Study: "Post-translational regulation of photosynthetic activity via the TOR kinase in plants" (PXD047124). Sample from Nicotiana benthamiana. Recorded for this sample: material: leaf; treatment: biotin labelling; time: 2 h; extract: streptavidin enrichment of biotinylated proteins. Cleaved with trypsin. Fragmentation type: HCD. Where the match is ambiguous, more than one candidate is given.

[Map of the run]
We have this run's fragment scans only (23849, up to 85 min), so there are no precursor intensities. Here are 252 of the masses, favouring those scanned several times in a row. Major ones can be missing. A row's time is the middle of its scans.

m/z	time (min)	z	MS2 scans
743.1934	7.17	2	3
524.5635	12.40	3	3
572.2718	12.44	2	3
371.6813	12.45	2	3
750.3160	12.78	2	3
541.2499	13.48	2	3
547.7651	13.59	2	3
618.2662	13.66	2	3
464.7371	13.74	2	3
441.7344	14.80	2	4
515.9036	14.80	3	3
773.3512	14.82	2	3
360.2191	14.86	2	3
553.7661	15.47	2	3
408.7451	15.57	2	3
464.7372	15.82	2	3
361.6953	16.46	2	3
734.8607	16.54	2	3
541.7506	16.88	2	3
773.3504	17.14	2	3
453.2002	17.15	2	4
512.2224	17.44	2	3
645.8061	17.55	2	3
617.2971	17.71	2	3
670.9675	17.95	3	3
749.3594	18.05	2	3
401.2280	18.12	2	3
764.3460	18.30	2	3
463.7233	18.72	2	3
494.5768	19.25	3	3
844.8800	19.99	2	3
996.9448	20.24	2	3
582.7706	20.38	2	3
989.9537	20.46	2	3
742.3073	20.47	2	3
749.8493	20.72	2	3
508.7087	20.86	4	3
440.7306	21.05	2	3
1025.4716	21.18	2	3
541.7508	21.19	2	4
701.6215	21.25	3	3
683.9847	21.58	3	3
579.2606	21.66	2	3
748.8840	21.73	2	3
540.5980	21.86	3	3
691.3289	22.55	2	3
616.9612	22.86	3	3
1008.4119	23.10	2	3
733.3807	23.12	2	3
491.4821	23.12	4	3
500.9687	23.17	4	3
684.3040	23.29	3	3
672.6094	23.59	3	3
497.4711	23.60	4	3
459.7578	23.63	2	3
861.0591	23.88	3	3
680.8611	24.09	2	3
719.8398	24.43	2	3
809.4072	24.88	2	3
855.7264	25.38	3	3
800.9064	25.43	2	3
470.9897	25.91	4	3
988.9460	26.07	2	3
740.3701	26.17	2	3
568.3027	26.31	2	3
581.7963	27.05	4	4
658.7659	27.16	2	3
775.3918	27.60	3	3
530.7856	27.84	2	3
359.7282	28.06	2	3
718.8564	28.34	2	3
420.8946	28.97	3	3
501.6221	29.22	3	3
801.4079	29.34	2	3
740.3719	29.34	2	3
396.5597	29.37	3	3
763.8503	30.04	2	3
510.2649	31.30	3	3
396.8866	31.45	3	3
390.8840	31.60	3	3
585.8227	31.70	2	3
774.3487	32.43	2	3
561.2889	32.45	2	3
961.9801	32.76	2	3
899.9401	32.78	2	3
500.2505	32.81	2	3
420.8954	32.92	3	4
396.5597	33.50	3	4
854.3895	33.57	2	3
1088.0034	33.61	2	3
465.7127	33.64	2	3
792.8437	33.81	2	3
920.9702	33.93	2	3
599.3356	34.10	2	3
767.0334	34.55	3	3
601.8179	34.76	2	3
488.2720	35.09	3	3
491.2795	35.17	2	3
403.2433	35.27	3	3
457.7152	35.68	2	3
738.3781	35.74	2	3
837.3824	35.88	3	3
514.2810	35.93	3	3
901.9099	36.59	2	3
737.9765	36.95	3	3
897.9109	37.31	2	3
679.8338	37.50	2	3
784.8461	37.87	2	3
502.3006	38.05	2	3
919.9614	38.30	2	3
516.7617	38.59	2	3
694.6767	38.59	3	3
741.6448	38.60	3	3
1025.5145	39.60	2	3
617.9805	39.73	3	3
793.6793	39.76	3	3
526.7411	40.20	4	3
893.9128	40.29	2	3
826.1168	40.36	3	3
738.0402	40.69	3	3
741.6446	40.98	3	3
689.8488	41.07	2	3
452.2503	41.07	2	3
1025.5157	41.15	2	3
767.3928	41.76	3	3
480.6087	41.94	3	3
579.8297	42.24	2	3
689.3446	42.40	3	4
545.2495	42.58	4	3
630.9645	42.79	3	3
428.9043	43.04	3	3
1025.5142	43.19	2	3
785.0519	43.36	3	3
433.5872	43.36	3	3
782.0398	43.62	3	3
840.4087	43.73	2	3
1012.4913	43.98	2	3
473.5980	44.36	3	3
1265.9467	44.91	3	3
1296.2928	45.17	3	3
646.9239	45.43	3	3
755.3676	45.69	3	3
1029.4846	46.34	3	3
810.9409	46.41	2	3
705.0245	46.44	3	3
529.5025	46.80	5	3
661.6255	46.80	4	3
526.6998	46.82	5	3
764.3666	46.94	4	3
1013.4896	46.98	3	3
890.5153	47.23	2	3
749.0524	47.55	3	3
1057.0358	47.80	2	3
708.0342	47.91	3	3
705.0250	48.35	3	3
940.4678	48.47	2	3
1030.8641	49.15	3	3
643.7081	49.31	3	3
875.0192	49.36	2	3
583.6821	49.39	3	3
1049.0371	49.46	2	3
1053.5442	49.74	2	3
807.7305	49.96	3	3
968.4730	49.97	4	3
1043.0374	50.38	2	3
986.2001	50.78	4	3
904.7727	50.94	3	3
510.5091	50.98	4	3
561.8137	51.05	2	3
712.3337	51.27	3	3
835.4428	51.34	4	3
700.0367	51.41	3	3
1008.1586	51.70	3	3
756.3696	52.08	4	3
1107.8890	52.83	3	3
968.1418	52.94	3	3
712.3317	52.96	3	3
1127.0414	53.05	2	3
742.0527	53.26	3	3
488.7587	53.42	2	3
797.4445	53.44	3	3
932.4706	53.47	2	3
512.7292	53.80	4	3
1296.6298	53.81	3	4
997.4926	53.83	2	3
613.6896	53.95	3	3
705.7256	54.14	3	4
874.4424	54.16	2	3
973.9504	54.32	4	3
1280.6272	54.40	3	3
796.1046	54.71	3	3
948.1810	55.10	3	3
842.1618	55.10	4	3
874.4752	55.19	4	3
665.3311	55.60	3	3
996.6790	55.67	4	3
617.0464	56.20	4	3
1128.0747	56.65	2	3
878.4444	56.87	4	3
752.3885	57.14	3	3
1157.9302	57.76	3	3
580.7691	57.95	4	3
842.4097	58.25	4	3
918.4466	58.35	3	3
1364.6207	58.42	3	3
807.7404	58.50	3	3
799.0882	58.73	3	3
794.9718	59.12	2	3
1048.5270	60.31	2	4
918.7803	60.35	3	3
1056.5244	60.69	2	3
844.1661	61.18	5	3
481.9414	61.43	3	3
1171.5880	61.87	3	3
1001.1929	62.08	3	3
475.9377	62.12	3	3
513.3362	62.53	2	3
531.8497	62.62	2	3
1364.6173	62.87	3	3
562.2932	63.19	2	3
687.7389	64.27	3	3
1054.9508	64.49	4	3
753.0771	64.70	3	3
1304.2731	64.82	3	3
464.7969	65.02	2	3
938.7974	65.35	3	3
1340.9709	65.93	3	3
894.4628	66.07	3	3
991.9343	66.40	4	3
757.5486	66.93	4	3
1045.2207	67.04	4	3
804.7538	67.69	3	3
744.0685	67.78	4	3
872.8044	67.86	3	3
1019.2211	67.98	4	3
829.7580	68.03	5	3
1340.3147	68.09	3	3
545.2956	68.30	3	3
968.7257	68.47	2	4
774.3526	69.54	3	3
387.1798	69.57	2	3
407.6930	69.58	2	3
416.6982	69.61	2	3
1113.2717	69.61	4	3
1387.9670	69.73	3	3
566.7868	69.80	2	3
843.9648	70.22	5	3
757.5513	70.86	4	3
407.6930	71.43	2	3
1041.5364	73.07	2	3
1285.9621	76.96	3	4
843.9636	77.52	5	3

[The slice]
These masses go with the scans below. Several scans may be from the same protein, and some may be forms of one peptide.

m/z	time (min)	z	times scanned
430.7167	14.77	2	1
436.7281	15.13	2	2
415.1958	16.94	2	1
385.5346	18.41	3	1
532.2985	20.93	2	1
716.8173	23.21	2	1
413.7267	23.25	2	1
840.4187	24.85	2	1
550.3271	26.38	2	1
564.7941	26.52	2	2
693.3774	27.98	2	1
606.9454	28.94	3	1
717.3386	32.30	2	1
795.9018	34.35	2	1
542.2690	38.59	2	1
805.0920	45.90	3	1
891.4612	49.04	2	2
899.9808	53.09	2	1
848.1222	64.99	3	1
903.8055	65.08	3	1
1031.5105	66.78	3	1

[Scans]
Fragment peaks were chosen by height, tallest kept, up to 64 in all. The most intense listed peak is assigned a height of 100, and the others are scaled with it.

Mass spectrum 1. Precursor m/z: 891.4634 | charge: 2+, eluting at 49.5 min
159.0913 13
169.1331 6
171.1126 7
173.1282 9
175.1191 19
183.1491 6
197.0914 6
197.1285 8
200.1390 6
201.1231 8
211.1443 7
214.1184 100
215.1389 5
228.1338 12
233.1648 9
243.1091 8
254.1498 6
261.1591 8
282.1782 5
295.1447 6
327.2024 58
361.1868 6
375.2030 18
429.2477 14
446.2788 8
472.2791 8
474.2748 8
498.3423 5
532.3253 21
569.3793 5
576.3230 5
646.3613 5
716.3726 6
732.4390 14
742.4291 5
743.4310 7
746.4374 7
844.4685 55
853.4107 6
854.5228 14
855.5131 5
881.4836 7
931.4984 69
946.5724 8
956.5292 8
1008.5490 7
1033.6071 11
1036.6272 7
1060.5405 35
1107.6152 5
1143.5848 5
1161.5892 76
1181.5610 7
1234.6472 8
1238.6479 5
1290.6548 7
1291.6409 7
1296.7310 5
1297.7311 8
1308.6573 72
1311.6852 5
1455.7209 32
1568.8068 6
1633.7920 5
What each peak is: 175.1191 = y1; 532.3253 = y4; 646.3613 = y5; 844.4685 = y7; 931.4984 = y8; 1060.5405 = y9; 1161.5892 = y10; 1308.6573 = y11; 1455.7209 = y12; 1568.8068 = y13; 214.1184 = b2; 327.2024 = b3; 474.2748 = b4; 1143.5848 = y10-H2O; 1290.6548 = y11-H2O; 1291.6409 = y11-NH3; 197.0914 = b2-NH3; 446.2788 = a4; 200.1390 = int. NL-CO; 228.1338 = int. NL; 233.1648 = int. LF-CO; 261.1591 = int. LF; 295.1447 = int. FF; 375.2030 = int. NLF
Best candidate: VNLFFTESPTNPFLR, probability 0.99
From: Cystathionine gamma-synthase 1, chloroplastic (CGS1, Q9ZPL5, Nicotiana tabacum)

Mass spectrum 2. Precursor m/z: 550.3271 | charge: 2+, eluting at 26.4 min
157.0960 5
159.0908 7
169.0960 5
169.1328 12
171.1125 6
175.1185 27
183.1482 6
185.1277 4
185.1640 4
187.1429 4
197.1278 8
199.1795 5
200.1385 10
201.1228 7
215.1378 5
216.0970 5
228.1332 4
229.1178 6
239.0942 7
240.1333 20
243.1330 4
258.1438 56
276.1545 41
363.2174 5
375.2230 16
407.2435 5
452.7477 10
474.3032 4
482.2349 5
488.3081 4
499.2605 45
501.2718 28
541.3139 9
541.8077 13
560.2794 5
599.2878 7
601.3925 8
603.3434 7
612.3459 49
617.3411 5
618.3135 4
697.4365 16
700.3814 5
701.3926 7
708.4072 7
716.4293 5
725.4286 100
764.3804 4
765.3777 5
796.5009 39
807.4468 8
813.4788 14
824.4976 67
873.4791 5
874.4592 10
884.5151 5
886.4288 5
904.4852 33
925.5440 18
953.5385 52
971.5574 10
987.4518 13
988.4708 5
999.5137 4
What each peak is: 276.1545 = y2; 375.2230 = y3; 488.3081 = y4; 601.3925 = y5; 499.2605 = b4; 612.3459 = b5; 725.4286 = b6; 363.2174 = b6 2+; 824.4976 = b7; 953.5385 = b8; 258.1438 = y2-H2O; 482.2349 = b4-NH3; 708.4072 = b6-NH3; 697.4365 = a6; 796.5009 = a7; 925.5440 = a8; 541.8077 = precursor-NH3 2+; 200.1385 = int. LN-CO; 201.1228 = int. DL-CO; 228.1332 = int. LN; 229.1178 = int. DL
Best candidate: RLNDLLVEK, probability 0.99
From: a variant or close relative of Glutamate decarboxylase (LOC104229813, A0A1U7X1S0, Nicotiana sylvestris)

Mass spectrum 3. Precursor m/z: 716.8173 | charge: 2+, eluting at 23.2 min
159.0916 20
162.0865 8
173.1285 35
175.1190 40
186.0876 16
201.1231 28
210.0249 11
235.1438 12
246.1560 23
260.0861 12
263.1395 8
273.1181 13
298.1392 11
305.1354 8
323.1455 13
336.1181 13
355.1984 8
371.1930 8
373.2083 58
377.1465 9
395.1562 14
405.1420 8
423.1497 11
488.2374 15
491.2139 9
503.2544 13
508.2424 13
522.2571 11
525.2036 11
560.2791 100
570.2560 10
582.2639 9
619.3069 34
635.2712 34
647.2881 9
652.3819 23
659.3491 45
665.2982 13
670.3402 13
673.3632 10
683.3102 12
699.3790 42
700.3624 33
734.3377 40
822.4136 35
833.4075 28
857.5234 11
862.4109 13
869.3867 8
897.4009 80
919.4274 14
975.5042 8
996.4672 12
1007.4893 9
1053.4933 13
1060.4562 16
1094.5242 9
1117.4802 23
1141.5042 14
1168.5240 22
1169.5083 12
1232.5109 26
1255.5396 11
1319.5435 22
What each peak is: 373.2083 = y3; 488.2374 = y4; 635.2712 = y5; 734.3377 = y6; 897.4009 = y7; 1060.4562 = y8; 1117.4802 = y9; 1232.5109 = y10; 1319.5435 = y11; 201.1231 = b2; 355.1984 = y3-H2O; 670.3402 = y6-CH4SO; 833.4075 = y7-CH4SO; 996.4672 = y8-CH4SO; 1053.4933 = y9-CH4SO; 1255.5396 = y11-CH4SO; 298.1392 = b3-H2O; 173.1285 = a2; 260.0861 = int. SDG; 336.1181 = int. DGY; 423.1497 = int. SDGY; 525.2036 = int. YVM[+15.9949]D
Best candidate: LSDGYYVM[+15.9949]DPEK, probability 0.99
From: Glutamate decarboxylase (LOC104229813, A0A1U7X1S0, Nicotiana sylvestris)

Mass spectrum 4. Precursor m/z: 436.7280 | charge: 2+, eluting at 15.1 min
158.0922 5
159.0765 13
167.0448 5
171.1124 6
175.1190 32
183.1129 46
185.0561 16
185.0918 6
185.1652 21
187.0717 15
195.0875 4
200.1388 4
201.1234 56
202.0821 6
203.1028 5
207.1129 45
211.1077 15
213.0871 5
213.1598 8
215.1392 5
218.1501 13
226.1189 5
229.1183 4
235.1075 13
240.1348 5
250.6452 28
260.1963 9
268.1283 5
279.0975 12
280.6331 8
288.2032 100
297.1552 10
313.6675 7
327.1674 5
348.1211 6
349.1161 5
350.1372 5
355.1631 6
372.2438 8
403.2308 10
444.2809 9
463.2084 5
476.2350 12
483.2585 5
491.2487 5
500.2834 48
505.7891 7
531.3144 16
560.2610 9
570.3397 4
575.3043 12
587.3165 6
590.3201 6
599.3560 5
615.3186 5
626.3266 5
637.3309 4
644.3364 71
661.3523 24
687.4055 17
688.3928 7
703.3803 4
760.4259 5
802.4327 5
What each peak is: 175.1190 = y1; 288.2032 = y2; 403.2308 = y3; 500.2834 = y4; 250.6452 = y4 2+; 587.3165 = y5; 644.3364 = y6; 229.1183 = b2; 158.0922 = y1-NH3; 483.2585 = y4-NH3; 626.3266 = y6-H2O; 313.6675 = y6-H2O 2+; 211.1077 = b2-H2O; 268.1283 = b3-H2O; 355.1631 = b4-H2O; 201.1234 = a2; 185.0918 = int. SP; 213.0871 = int. PD
Best candidate: EVGSPDIR, probability 0.99
From: Rhodanese-like domain-containing protein 4, chloroplastic (LOC104213794, A0A1U7V9G6, Nicotiana sylvestris)

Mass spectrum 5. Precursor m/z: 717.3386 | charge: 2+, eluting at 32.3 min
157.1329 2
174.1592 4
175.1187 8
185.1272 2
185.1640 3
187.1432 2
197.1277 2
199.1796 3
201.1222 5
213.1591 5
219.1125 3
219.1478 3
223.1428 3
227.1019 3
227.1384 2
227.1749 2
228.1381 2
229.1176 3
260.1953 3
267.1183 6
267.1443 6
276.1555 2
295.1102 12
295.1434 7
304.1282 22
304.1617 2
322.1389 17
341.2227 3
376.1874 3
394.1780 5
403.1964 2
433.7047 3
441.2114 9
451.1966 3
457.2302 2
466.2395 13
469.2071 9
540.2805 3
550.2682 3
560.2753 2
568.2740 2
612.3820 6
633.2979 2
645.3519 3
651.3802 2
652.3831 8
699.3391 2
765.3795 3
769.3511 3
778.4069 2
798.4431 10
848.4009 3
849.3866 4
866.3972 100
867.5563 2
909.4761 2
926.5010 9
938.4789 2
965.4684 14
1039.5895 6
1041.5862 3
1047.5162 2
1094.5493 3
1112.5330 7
What each peak is: 175.1187 = y1; 466.2395 = y4; 769.3511 = y7; 866.3972 = y8; 433.7047 = y8 2+; 965.4684 = y9; 1112.5330 = y10; 322.1389 = b3; 469.2071 = b4; 568.2740 = b5; 304.1282 = b3-H2O; 451.1966 = b4-H2O; 550.2682 = b5-H2O; 441.2114 = a4; 540.2805 = a5; 197.1277 = int. VP; 295.1434 = int. FF
Best candidate: SSFFVPSTDGYAR, probability 0.99
From: Very-long-chain 3-oxoacyl-CoA reductase 1 (LOC104219597, A0A1U7VUH0, Nicotiana sylvestris)

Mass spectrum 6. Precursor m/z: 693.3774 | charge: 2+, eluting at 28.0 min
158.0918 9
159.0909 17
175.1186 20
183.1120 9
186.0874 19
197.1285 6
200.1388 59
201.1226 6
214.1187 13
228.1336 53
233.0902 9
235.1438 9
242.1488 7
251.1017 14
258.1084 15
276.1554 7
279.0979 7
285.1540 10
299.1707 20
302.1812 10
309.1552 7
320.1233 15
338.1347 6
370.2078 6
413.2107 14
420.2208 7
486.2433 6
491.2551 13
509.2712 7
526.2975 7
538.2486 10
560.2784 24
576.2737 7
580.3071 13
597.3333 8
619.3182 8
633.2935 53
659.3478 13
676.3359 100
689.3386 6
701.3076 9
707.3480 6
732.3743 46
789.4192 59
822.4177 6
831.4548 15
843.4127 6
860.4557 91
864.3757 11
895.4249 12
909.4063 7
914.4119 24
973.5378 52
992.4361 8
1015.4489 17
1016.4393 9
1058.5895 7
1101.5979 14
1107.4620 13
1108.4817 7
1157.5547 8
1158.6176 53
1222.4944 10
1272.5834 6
What each peak is: 175.1186 = y1; 420.2208 = y4; 491.2551 = y5; 619.3182 = y6; 676.3359 = y7; 789.4192 = y8; 860.4557 = y9; 973.5378 = y10; 1101.5979 = y11; 1158.6176 = y12; 228.1336 = b2; 285.1540 = b3; 413.2107 = b4; 526.2975 = b5; 597.3333 = b6; 158.0918 = y1-NH3; 509.2712 = b5-NH3; 580.3071 = b6-NH3; 200.1388 = a2; 186.0874 = int. GQ; 242.1488 = int. QL; 299.1707 = int. LGQ; 370.2078 = int. GQLA
Best candidate: NLGQLAIGQASASR, probability 0.99
From: Exocyst complex component (LOC104232526, A0A1U7WVY9, Nicotiana sylvestris)

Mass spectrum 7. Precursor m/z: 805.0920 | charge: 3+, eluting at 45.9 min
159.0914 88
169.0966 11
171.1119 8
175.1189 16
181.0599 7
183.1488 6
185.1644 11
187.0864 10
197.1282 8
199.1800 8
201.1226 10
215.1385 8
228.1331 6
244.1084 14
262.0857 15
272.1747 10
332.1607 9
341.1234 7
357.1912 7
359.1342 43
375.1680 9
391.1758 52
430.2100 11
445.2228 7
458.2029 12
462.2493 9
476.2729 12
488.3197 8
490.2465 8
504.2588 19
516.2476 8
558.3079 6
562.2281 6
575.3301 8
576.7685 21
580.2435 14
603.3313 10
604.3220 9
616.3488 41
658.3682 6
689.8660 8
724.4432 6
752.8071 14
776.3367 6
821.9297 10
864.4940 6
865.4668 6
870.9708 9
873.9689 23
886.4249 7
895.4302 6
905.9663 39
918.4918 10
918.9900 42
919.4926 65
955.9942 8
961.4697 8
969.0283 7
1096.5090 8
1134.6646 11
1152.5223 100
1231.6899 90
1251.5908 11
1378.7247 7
What each peak is: 175.1189 = y1; 488.3197 = y4; 724.4432 = y6; 1231.6899 = y11; 616.3488 = y11 2+; 1378.7247 = y12; 689.8660 = y12 2+; 905.9663 = y16 2+; 391.1758 = b3; 504.2588 = b4; 603.3313 = b5; 873.9689 = y16-CH4SO 2+; 187.0864 = b2-H2O; 575.3301 = a5; 332.1607 = int. PAY; 357.1912 = int. GWI; 580.2435 = int. PAYTM[+15.9949]; 159.0914 = Imm-W
Best candidate: FGWIVPAYTM[+15.9949]PPNAQHVTVLR, probability 0.90
From: a variant or close relative of Glutamate decarboxylase (LOC104229813, A0A1U7X1S0, Nicotiana sylvestris)

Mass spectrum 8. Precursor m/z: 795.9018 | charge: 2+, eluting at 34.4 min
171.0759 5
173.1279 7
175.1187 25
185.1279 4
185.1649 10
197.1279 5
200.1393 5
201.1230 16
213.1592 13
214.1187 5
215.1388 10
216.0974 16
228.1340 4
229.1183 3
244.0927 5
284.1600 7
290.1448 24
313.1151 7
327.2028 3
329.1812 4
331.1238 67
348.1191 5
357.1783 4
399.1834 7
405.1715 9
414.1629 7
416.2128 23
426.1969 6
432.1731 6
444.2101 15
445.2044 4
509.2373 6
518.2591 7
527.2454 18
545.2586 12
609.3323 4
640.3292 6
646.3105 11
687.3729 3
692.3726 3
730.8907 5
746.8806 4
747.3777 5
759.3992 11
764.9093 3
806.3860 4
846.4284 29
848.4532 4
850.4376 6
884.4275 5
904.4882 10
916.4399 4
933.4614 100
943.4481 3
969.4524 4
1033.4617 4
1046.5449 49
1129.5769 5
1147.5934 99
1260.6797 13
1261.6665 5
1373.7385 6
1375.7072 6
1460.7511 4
What each peak is: 175.1187 = y1; 290.1448 = y2; 405.1715 = y3; 518.2591 = y4; 646.3105 = y5; 759.3992 = y6; 846.4284 = y7; 933.4614 = y8; 1046.5449 = y9; 1147.5934 = y10; 1260.6797 = y11; 1375.7072 = y12; 216.0974 = b3; 331.1238 = b4; 444.2101 = b5; 545.2586 = b6; 916.4399 = y8-NH3; 1129.5769 = y10-H2O; 313.1151 = b4-H2O; 426.1969 = b5-H2O; 527.2454 = b6-H2O; 640.3292 = b7-H2O; 416.2128 = a5; 173.1279 = int. IS-CO; 197.1279 = int. IT-H2O; 201.1230 = int. IS; 215.1388 = int. IT; 229.1183 = int. DI; 244.0927 = int. GAD; 329.1812 = int. SLQ; 357.1783 = int. QID
Best candidate: SGADITISSLQIDDR, probability 0.75

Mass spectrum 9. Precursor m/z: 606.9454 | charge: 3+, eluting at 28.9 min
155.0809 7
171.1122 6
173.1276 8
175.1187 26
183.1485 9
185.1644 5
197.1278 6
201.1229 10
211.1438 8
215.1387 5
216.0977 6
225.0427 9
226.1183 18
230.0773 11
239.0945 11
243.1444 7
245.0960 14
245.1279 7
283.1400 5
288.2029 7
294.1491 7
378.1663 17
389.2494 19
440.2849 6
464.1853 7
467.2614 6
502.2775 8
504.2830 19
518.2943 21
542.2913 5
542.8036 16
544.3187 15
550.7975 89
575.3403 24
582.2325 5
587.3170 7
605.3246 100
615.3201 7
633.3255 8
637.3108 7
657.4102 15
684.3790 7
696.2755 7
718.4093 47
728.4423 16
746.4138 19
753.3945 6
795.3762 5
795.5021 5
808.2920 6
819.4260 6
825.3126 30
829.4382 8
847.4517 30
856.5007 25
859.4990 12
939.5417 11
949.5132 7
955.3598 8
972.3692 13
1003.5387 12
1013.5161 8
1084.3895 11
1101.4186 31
What each peak is: 175.1187 = y1; 288.2029 = y2; 389.2494 = y3; 518.2943 = y4; 605.3246 = y5; 718.4093 = y6; 847.4517 = y7; 795.3762 = y13 2+; 230.0773 = b2; 582.2325 = b5; 696.2755 = b6; 825.3126 = b7; 1101.4186 = b9; 587.3170 = y5-H2O; 829.4382 = y7-H2O; 808.2920 = b7-NH3; 955.3598 = b8-NH3; 1084.3895 = b9-NH3; 173.1276 = int. IS-CO; 197.1278 = int. TL-H2O; 201.1229 = int. IS; 215.1387 = int. TL; 216.0977 = int. SQ
Best candidate: DNSQHNEFEISETLR, probability 0.99
From: Glutamate decarboxylase (LOC104229813, A0A1U7X1S0, Nicotiana sylvestris)

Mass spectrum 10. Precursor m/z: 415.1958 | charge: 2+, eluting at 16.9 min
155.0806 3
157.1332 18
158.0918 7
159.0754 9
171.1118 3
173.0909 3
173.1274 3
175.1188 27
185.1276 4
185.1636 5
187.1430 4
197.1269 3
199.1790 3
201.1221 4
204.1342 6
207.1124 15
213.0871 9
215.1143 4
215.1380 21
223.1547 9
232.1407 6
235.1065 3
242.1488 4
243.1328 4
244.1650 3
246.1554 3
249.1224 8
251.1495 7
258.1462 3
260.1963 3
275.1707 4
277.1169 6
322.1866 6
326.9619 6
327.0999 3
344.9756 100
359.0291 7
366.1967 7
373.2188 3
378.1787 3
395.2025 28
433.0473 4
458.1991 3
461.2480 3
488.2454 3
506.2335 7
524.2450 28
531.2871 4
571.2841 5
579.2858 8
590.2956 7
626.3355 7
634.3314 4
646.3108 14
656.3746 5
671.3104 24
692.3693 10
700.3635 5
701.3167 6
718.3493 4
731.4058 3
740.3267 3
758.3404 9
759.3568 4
What each peak is: 175.1188 = y1; 232.1407 = y2; 395.2025 = y3; 524.2450 = y4; 671.3104 = y5; 758.3404 = y6; 159.0754 = b2; 158.0918 = y1-NH3; 215.1143 = y2-NH3; 378.1787 = y3-NH3; 506.2335 = y4-H2O; 740.3267 = y6-H2O
Best candidate: ASFEYGR, probability 0.99
From: Cystathionine gamma-synthase 1, chloroplastic (CGS1, Q9ZPL5, Nicotiana tabacum)

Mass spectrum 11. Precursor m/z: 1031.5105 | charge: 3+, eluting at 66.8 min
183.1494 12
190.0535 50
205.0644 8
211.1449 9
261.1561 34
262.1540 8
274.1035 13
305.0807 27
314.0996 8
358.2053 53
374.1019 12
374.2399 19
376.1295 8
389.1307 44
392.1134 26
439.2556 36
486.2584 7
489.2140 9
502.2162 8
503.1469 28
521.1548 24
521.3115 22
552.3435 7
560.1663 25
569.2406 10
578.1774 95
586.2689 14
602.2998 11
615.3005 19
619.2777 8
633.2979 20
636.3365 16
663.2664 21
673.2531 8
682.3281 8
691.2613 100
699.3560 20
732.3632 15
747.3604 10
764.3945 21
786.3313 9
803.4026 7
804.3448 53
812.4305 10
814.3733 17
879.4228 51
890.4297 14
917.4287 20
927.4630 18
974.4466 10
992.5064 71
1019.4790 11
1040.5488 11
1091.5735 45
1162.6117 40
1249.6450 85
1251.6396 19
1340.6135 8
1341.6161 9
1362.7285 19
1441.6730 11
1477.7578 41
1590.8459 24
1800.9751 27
What each peak is: 261.1561 = y2; 374.2399 = y3; 521.3115 = y4; 636.3365 = y5; 764.3945 = y6; 879.4228 = y7; 992.5064 = y8; 1091.5735 = y9; 1162.6117 = y10; 1249.6450 = y11; 1362.7285 = y12; 1477.7578 = y13; 1590.8459 = y14; 1800.9751 = y16; 190.0535 = b1; 305.0807 = b2; 392.1134 = b3; 521.1548 = b4; 578.1774 = b5; 691.2613 = b6; 804.3448 = b7; 917.4287 = b8; 974.4466 = b9; 374.1019 = b3-H2O; 503.1469 = b4-H2O; 560.1663 = b5-H2O; 673.2531 = b6-H2O; 786.3313 = b7-H2O; 663.2664 = a6; 183.1494 = int. PL-CO; 205.0644 = int. GM[+15.9949]; 211.1449 = int. PL; 274.1035 = int. SEG; 376.1295 = int. GM[+15.9949]GN; 389.1307 = int. DSEG; 439.2556 = int. PLLD; 552.3435 = int. PLLDI
Best candidate: [+42.0106]-M[+15.9949]DSEGILLGM[+15.9949]GNPLLDISAVIDQDFLNK, probability 0.99
From: a variant or close relative of Adenosine kinase (LOC104230519, A0A1U7X455, Nicotiana sylvestris)

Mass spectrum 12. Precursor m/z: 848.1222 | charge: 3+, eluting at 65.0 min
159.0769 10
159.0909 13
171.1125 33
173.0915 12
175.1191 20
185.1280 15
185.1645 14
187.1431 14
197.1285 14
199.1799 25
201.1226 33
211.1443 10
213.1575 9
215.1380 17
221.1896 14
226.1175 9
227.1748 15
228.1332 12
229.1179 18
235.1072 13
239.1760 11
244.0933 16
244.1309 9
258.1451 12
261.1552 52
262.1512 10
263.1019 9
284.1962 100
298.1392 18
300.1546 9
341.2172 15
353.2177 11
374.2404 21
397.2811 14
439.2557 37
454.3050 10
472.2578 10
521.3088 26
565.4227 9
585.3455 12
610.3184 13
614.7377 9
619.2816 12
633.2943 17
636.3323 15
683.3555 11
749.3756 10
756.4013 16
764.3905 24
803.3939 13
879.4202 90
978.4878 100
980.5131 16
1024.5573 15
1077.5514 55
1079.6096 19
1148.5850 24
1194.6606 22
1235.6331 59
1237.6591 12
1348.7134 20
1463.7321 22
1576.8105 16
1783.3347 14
What each peak is: 261.1552 = y2; 374.2404 = y3; 521.3088 = y4; 636.3323 = y5; 764.3905 = y6; 879.4202 = y7; 978.4878 = y8; 1077.5514 = y9; 1148.5850 = y10; 1235.6331 = y11; 1348.7134 = y12; 1463.7321 = y13; 1576.8105 = y14; 171.1125 = b2; 284.1962 = b3; 397.2811 = b4; 454.3050 = b5; 585.3455 = b6; 756.4013 = b8; 1079.6096 = b11; 1194.6606 = b12; 244.1309 = y2-NH3; 159.0769 = int. SA; 199.1799 = int. IL-CO; 201.1226 = int. IS; 211.1443 = int. PL; 227.1748 = int. IL; 228.1332 = int. LN; 229.1179 = int. LD; 235.1072 = int. DF-CO; 244.0933 = int. DQ; 258.1451 = int. SAV; 263.1019 = int. DF; 439.2557 = int. PLLD
Best candidate: GILLGMGNPLLDISAVVDQDFLNK, probability 0.99
From: a variant or close relative of Adenosine kinase (LOC104230519, A0A1U7X455, Nicotiana sylvestris)

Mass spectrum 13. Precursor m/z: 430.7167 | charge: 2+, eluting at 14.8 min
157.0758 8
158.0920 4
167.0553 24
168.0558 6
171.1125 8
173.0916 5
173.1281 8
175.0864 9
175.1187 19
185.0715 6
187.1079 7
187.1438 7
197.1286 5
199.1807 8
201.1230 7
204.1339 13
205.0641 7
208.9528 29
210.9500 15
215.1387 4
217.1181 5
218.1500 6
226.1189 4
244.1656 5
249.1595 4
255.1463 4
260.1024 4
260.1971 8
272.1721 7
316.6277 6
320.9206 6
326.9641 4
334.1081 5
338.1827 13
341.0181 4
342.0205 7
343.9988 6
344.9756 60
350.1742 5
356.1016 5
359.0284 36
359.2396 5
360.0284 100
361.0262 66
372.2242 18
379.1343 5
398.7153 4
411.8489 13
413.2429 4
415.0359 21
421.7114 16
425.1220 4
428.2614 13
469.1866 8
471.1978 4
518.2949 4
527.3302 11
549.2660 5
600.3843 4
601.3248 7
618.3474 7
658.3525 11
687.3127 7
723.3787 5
What each peak is: 175.1187 = y1; 272.1721 = y2; 428.2614 = y4; 527.3302 = y5; 205.0641 = b2; 334.1081 = b3; 158.0920 = y1-NH3; 255.1463 = y2-NH3; 421.7114 = precursor-H2O 2+
Best candidate: M[+15.9949]GEVGVPR, probability 0.90
From: Pentatricopeptide repeat-containing protein At1g74850, chloroplastic (LOC104216557, A0A1U7VA75, Nicotiana sylvestris)

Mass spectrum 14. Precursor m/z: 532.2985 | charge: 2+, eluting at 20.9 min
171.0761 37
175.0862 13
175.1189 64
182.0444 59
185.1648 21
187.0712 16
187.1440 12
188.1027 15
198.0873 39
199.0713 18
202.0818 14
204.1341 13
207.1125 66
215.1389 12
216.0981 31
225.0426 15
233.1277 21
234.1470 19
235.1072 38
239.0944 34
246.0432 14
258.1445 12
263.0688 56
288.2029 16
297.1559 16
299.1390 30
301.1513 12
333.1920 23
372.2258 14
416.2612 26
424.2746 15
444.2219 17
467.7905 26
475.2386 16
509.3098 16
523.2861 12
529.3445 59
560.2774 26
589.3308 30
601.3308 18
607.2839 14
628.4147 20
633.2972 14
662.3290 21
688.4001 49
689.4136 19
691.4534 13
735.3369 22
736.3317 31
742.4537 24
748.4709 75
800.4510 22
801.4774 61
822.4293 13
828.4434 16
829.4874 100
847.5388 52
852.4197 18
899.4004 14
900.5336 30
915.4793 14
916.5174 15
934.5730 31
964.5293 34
What each peak is: 175.1189 = y1; 416.2612 = y3; 529.3445 = y4; 628.4147 = y5; 742.4537 = y6; 829.4874 = y7; 235.1072 = b2; 207.1125 = a2; 301.1513 = int. SNV
Best candidate: YASNVIIQR, probability 0.99
From: Adenosine kinase (LOC104230519, A0A1U7X455, Nicotiana sylvestris)

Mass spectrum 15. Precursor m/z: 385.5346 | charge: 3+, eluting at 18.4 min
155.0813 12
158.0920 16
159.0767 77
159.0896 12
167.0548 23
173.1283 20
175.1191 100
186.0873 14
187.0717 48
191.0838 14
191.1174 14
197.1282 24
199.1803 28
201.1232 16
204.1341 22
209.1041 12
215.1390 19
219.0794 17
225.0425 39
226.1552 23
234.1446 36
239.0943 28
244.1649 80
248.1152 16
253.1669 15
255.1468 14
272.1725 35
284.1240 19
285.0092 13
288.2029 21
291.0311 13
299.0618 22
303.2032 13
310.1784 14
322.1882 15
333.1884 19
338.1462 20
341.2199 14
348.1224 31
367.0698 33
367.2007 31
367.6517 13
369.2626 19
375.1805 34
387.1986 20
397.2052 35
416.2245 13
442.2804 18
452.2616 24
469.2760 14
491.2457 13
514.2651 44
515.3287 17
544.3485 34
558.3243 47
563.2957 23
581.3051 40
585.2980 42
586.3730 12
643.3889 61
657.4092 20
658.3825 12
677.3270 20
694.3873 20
What each peak is: 244.1649 = y2; 191.1174 = y3 2+; 452.2616 = y4; 581.3051 = y5; 694.3873 = y6; 219.0794 = b2; 348.1224 = b3; 226.1552 = y2-H2O; 563.2957 = y5-H2O; 155.0813 = b2-CH4SO; 284.1240 = b3-CH4SO; 397.2052 = b4-CH4SO; 191.0838 = a2
Best candidate: M[+15.9949]AEILEAHPK, probability 0.99
From: Cystathionine gamma-synthase 1, chloroplastic (CGS1, Q9ZPL5, Nicotiana tabacum)

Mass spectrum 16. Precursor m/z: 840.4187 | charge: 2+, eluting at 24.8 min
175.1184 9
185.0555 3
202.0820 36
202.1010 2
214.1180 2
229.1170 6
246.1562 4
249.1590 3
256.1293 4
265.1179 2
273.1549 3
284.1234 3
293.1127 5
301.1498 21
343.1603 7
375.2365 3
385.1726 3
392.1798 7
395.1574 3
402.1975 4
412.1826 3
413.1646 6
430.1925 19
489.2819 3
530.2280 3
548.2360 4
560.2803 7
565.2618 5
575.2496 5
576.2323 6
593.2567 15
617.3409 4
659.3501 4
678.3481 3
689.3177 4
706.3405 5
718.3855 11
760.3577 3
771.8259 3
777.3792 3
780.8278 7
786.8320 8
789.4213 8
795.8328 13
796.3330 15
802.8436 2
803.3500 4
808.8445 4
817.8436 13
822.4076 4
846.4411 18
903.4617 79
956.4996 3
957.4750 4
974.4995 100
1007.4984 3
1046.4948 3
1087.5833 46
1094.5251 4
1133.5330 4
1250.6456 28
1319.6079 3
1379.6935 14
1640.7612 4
What each peak is: 175.1184 = y1; 375.2365 = y3; 489.2819 = y4; 617.3409 = y5; 718.3855 = y6; 789.4213 = y7; 846.4411 = y8; 903.4617 = y9; 974.4995 = y10; 1087.5833 = y11; 1250.6456 = y12; 1379.6935 = y13; 202.0820 = b2; 301.1498 = b3; 430.1925 = b4; 593.2567 = b5; 706.3405 = b6; 777.3792 = b7; 956.4996 = y10-H2O; 957.4750 = y10-NH3; 185.0555 = b2-NH3; 284.1234 = b3-NH3; 412.1826 = b4-H2O; 413.1646 = b4-NH3; 575.2496 = b5-H2O; 576.2323 = b5-NH3; 689.3177 = b6-NH3; 760.3577 = b7-NH3; 273.1549 = a3; 402.1975 = a4; 565.2618 = a5; 678.3481 = a6; 214.1180 = int. NV; 229.1170 = int. VE; 265.1179 = int. EY-CO; 293.1127 = int. EY; 343.1603 = int. NVE; 392.1798 = int. VEY
Best candidate: SNVEYIAGGATQNSIR, probability 0.99
From: a variant or close relative of Adenosine kinase (LOC104230519, A0A1U7X455, Nicotiana sylvestris)

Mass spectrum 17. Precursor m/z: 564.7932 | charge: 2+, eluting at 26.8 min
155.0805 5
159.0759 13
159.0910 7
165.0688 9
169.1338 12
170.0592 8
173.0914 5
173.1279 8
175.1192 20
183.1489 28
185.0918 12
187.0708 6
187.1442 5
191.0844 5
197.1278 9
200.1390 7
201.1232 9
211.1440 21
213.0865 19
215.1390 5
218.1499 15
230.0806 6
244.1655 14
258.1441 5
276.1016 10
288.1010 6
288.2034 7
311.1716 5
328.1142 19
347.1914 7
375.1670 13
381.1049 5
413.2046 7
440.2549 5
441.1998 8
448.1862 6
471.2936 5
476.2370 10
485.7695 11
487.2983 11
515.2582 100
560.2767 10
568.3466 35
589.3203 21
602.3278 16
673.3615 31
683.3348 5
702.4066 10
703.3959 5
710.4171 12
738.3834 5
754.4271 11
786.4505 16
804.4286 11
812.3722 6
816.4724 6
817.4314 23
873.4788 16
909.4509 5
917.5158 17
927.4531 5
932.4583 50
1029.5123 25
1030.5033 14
What each peak is: 218.1499 = y2; 347.1914 = y3; 476.2370 = y4; 589.3203 = y5; 702.4066 = y6; 817.4314 = y7; 932.4583 = y8; 1029.5123 = y9; 515.2582 = y9 2+; 197.1278 = b2; 200.1390 = y2-H2O; 201.1232 = y2-NH3; 169.1338 = a2; 328.1142 = int. PDD; 441.1998 = int. PDDI
Best candidate: VPDDILEEAK, probability 0.99
From: Proteasome subunit alpha type (LOC104222985, A0A1U7WEH6, Nicotiana sylvestris)

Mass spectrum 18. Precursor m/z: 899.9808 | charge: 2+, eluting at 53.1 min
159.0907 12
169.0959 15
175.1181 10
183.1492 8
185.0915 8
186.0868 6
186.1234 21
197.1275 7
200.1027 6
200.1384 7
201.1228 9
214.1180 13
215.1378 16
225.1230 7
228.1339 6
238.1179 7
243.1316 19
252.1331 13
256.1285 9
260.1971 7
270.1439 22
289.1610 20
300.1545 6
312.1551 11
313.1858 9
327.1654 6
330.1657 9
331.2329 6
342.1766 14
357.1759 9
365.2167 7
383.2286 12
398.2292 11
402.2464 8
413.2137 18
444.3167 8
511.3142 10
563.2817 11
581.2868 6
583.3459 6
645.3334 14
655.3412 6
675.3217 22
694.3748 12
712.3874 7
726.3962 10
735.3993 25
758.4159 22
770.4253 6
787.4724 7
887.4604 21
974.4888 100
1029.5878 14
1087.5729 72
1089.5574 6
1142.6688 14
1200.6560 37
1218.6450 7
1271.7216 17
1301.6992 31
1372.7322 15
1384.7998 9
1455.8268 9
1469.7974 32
What each peak is: 175.1181 = y1; 289.1610 = y3; 402.2464 = y4; 645.3334 = y6; 758.4159 = y7; 887.4604 = y8; 974.4888 = y9; 1087.5729 = y10; 1200.6560 = y11; 1301.6992 = y12; 1372.7322 = y13; 1469.7974 = y14; 735.3993 = y14 2+; 243.1316 = b2; 330.1657 = b3; 712.3874 = b7; 726.3962 = y14-H2O 2+; 225.1230 = b2-H2O; 312.1551 = b3-H2O; 581.2868 = b6-H2O; 694.3748 = b7-H2O; 215.1378 = a2; 169.0959 = int. PA; 185.0915 = int. SP; 200.1384 = int. LN-CO; 201.1228 = int. LS; 228.1339 = int. LN; 238.1179 = int. SPA-H2O; 252.1331 = int. PAT-H2O; 256.1285 = int. SPA; 270.1439 = int. PAT; 300.1545 = int. EIG; 357.1759 = int. ELN; 383.2286 = int. PATL; 583.3459 = int. PATLLS
Best candidate: ELSPATLLSELNEIGGR, probability 0.99
From: argininosuccinate synthase (LOC104221286, A0A1U7W8P4, Nicotiana sylvestris)

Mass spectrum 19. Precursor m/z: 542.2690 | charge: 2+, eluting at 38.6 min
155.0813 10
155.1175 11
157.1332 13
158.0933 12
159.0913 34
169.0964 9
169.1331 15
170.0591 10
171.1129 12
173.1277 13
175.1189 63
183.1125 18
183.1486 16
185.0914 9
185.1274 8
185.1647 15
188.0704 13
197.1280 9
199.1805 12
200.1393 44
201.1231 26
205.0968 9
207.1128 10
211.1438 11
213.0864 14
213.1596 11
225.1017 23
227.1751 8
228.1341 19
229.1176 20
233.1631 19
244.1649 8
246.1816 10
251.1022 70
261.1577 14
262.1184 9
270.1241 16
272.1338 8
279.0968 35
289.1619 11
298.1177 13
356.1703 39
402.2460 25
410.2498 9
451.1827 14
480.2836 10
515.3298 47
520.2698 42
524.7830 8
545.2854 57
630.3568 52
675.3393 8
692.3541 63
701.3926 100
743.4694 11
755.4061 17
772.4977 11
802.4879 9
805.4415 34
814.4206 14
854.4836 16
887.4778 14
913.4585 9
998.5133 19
What each peak is: 175.1189 = y1; 545.2854 = y4; 692.3541 = y5; 805.4415 = y6; 279.0968 = b2; 158.0933 = y1-NH3; 251.1022 = a2
Best candidate: DYIFPC[+57.0215]LR, probability 0.98
From: argininosuccinate synthase (LOC104221286, A0A1U7W8P4, Nicotiana sylvestris)

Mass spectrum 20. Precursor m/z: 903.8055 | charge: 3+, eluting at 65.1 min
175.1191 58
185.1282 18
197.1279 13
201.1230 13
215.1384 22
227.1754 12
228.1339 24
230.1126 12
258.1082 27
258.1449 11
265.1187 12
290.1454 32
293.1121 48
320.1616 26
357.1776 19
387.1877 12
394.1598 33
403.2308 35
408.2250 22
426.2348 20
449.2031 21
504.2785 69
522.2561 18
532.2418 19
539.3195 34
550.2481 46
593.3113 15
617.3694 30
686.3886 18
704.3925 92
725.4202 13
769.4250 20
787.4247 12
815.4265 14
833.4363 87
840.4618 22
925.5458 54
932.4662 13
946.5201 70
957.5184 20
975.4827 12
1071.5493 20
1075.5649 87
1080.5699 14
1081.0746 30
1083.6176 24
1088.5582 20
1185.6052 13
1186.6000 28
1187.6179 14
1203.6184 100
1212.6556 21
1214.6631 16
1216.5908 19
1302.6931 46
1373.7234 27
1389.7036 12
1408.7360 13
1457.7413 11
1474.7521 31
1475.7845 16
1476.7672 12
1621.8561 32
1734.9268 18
What each peak is: 175.1191 = y1; 290.1454 = y2; 403.2308 = y3; 504.2785 = y4; 617.3694 = y5; 704.3925 = y6; 833.4363 = y7; 946.5201 = y8; 1075.5649 = y9; 1203.6184 = y10; 1302.6931 = y11; 1373.7234 = y12; 1474.7521 = y13; 1621.8561 = y14; 1734.9268 = y15; 1080.5699 = y20 2+; 320.1616 = b3; 449.2031 = b4; 550.2481 = b5; 975.4827 = b10; 1088.5582 = b11; 686.3886 = y6-H2O; 815.4265 = y7-H2O; 1185.6052 = y10-H2O; 1186.6000 = y10-NH3; 593.3113 = y10-H2O 2+; 1457.7413 = y13-NH3; 532.2418 = b5-H2O; 1389.7036 = b14-H2O; 522.2561 = a5; 197.1279 = int. TI-H2O; 201.1230 = int. SL; 215.1384 = int. TI; 227.1754 = int. IL; 228.1339 = int. VQ; 230.1126 = int. QE-CO; 258.1082 = int. QE; 265.1187 = int. YE-CO; 293.1121 = int. YE; 357.1776 = int. VQE; 394.1598 = int. YET; 426.2348 = int. PGGTI; 539.3195 = int. PGGTIL; 1081.0746 = y20 2+ isotope
Best candidate: GVYETPGGTILFTAVQELESLTLDR, probability 0.99
From: argininosuccinate synthase (LOC104221286, A0A1U7W8P4, Nicotiana sylvestris)

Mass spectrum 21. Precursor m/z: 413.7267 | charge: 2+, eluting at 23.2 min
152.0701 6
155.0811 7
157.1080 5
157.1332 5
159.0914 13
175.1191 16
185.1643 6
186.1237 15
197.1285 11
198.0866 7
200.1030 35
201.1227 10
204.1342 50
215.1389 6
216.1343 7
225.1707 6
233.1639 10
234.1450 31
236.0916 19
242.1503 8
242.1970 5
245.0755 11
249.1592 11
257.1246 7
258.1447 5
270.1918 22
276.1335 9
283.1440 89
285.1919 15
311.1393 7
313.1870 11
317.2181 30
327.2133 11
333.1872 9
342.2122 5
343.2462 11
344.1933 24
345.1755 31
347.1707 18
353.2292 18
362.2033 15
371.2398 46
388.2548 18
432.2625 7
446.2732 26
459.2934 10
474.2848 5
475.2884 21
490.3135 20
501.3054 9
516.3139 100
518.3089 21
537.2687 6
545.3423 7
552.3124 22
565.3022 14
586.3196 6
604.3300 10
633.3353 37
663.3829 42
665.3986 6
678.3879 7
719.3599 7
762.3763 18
What each peak is: 204.1342 = y2; 317.2181 = y3; 388.2548 = y4; 459.2934 = y5; 516.3139 = y6; 663.3829 = y7; 311.1393 = b2; 186.1237 = y2-H2O; 283.1440 = a2; 200.1030 = int. GAA; 242.1503 = int. AIG; 276.1335 = int. FGA; 313.1870 = int. GAAI; 347.1707 = int. FGAA
Best candidate: YFGAAIGK, probability 0.99
From: Proteasome subunit alpha type (LOC104222985, A0A1U7WEH6, Nicotiana sylvestris)

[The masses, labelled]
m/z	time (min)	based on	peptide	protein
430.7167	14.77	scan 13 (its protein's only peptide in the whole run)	M[+15.9949]GEVGVPR	Pentatricopeptide repeat-containing protein At1g74850, chloroplastic (A0A1U7VA75) (rests on one peptide)
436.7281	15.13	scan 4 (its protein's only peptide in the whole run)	EVGSPDIR	Rhodanese-like domain-containing protein 4, chloroplastic (A0A1U7V9G6) (rests on one peptide)
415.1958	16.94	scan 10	ASFEYGR	CGS1
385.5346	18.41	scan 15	M[+15.9949]AEILEAHPK	CGS1
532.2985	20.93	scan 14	YASNVIIQR	Adenosine kinase (A0A1U7X455)
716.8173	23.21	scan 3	LSDGYYVM[+15.9949]DPEK	Glutamate decarboxylase (A0A1U7X1S0)
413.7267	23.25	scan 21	YFGAAIGK	Proteasome subunit alpha type (A0A1U7WEH6)
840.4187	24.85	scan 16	SNVEYIAGGATQNSIR	a variant or close relative of Adenosine kinase (A0A1U7X455)
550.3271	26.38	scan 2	RLNDLLVEK	a variant or close relative of Glutamate decarboxylase (A0A1U7X1S0)
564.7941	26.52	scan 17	VPDDILEEAK	Proteasome subunit alpha type (A0A1U7WEH6)
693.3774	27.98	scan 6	NLGQLAIGQASASR	Exocyst complex component (A0A1U7WVY9)
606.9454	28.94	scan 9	DNSQHNEFEISETLR	Glutamate decarboxylase (A0A1U7X1S0)
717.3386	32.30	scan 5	SSFFVPSTDGYAR	Very-long-chain 3-oxoacyl-CoA reductase 1 (A0A1U7VUH0)
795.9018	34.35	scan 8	SGADITISSLQIDDR (uncertain)	-
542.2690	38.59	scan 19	DYIFPC[+57.0215]LR	argininosuccinate synthase (A0A1U7W8P4)
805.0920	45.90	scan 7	FGWIVPAYTM[+15.9949]PPNAQHVTVLR	a variant or close relative of Glutamate decarboxylase (A0A1U7X1S0)
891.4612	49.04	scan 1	VNLFFTESPTNPFLR	CGS1
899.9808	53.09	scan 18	ELSPATLLSELNEIGGR	argininosuccinate synthase (A0A1U7W8P4)
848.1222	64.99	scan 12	GILLGMGNPLLDISAVVDQDFLNK	a variant or close relative of Adenosine kinase (A0A1U7X455)
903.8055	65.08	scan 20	GVYETPGGTILFTAVQELESLTLDR	argininosuccinate synthase (A0A1U7W8P4)
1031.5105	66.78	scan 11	[+42.0106]-M[+15.9949]DSEGILLGM[+15.9949]GNPLLDISAVIDQDFLNK	a variant or close relative of Adenosine kinase (A0A1U7X455)

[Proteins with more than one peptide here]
- Scans 1, 10 and 15: 3 peptides of Cystathionine gamma-synthase 1, chloroplastic (CGS1, Q9ZPL5, Nicotiana tabacum). These scans cover residues 199-205, 296-310 and 419-428 of its 540 residues.
- Scans 2, 3, 7 and 9: 4 peptides of Glutamate decarboxylase (LOC104229813, A0A1U7X1S0, Nicotiana sylvestris) or of its close relatives.
- Scans 11, 12, 14 and 16: 4 peptides of Adenosine kinase (LOC104230519, A0A1U7X455, Nicotiana sylvestris) or of its close relatives.
- Scans 17 and 21: 2 peptides of Proteasome subunit alpha type (LOC104222985, A0A1U7WEH6, Nicotiana sylvestris). These scans cover residues 160-167 and 227-236 of its 249 residues.
- Scans 18, 19 and 20: 3 peptides of argininosuccinate synthase (LOC104221286, A0A1U7W8P4, Nicotiana sylvestris). These scans cover residues 162-169, 326-342 and 362-386 of its 491 residues.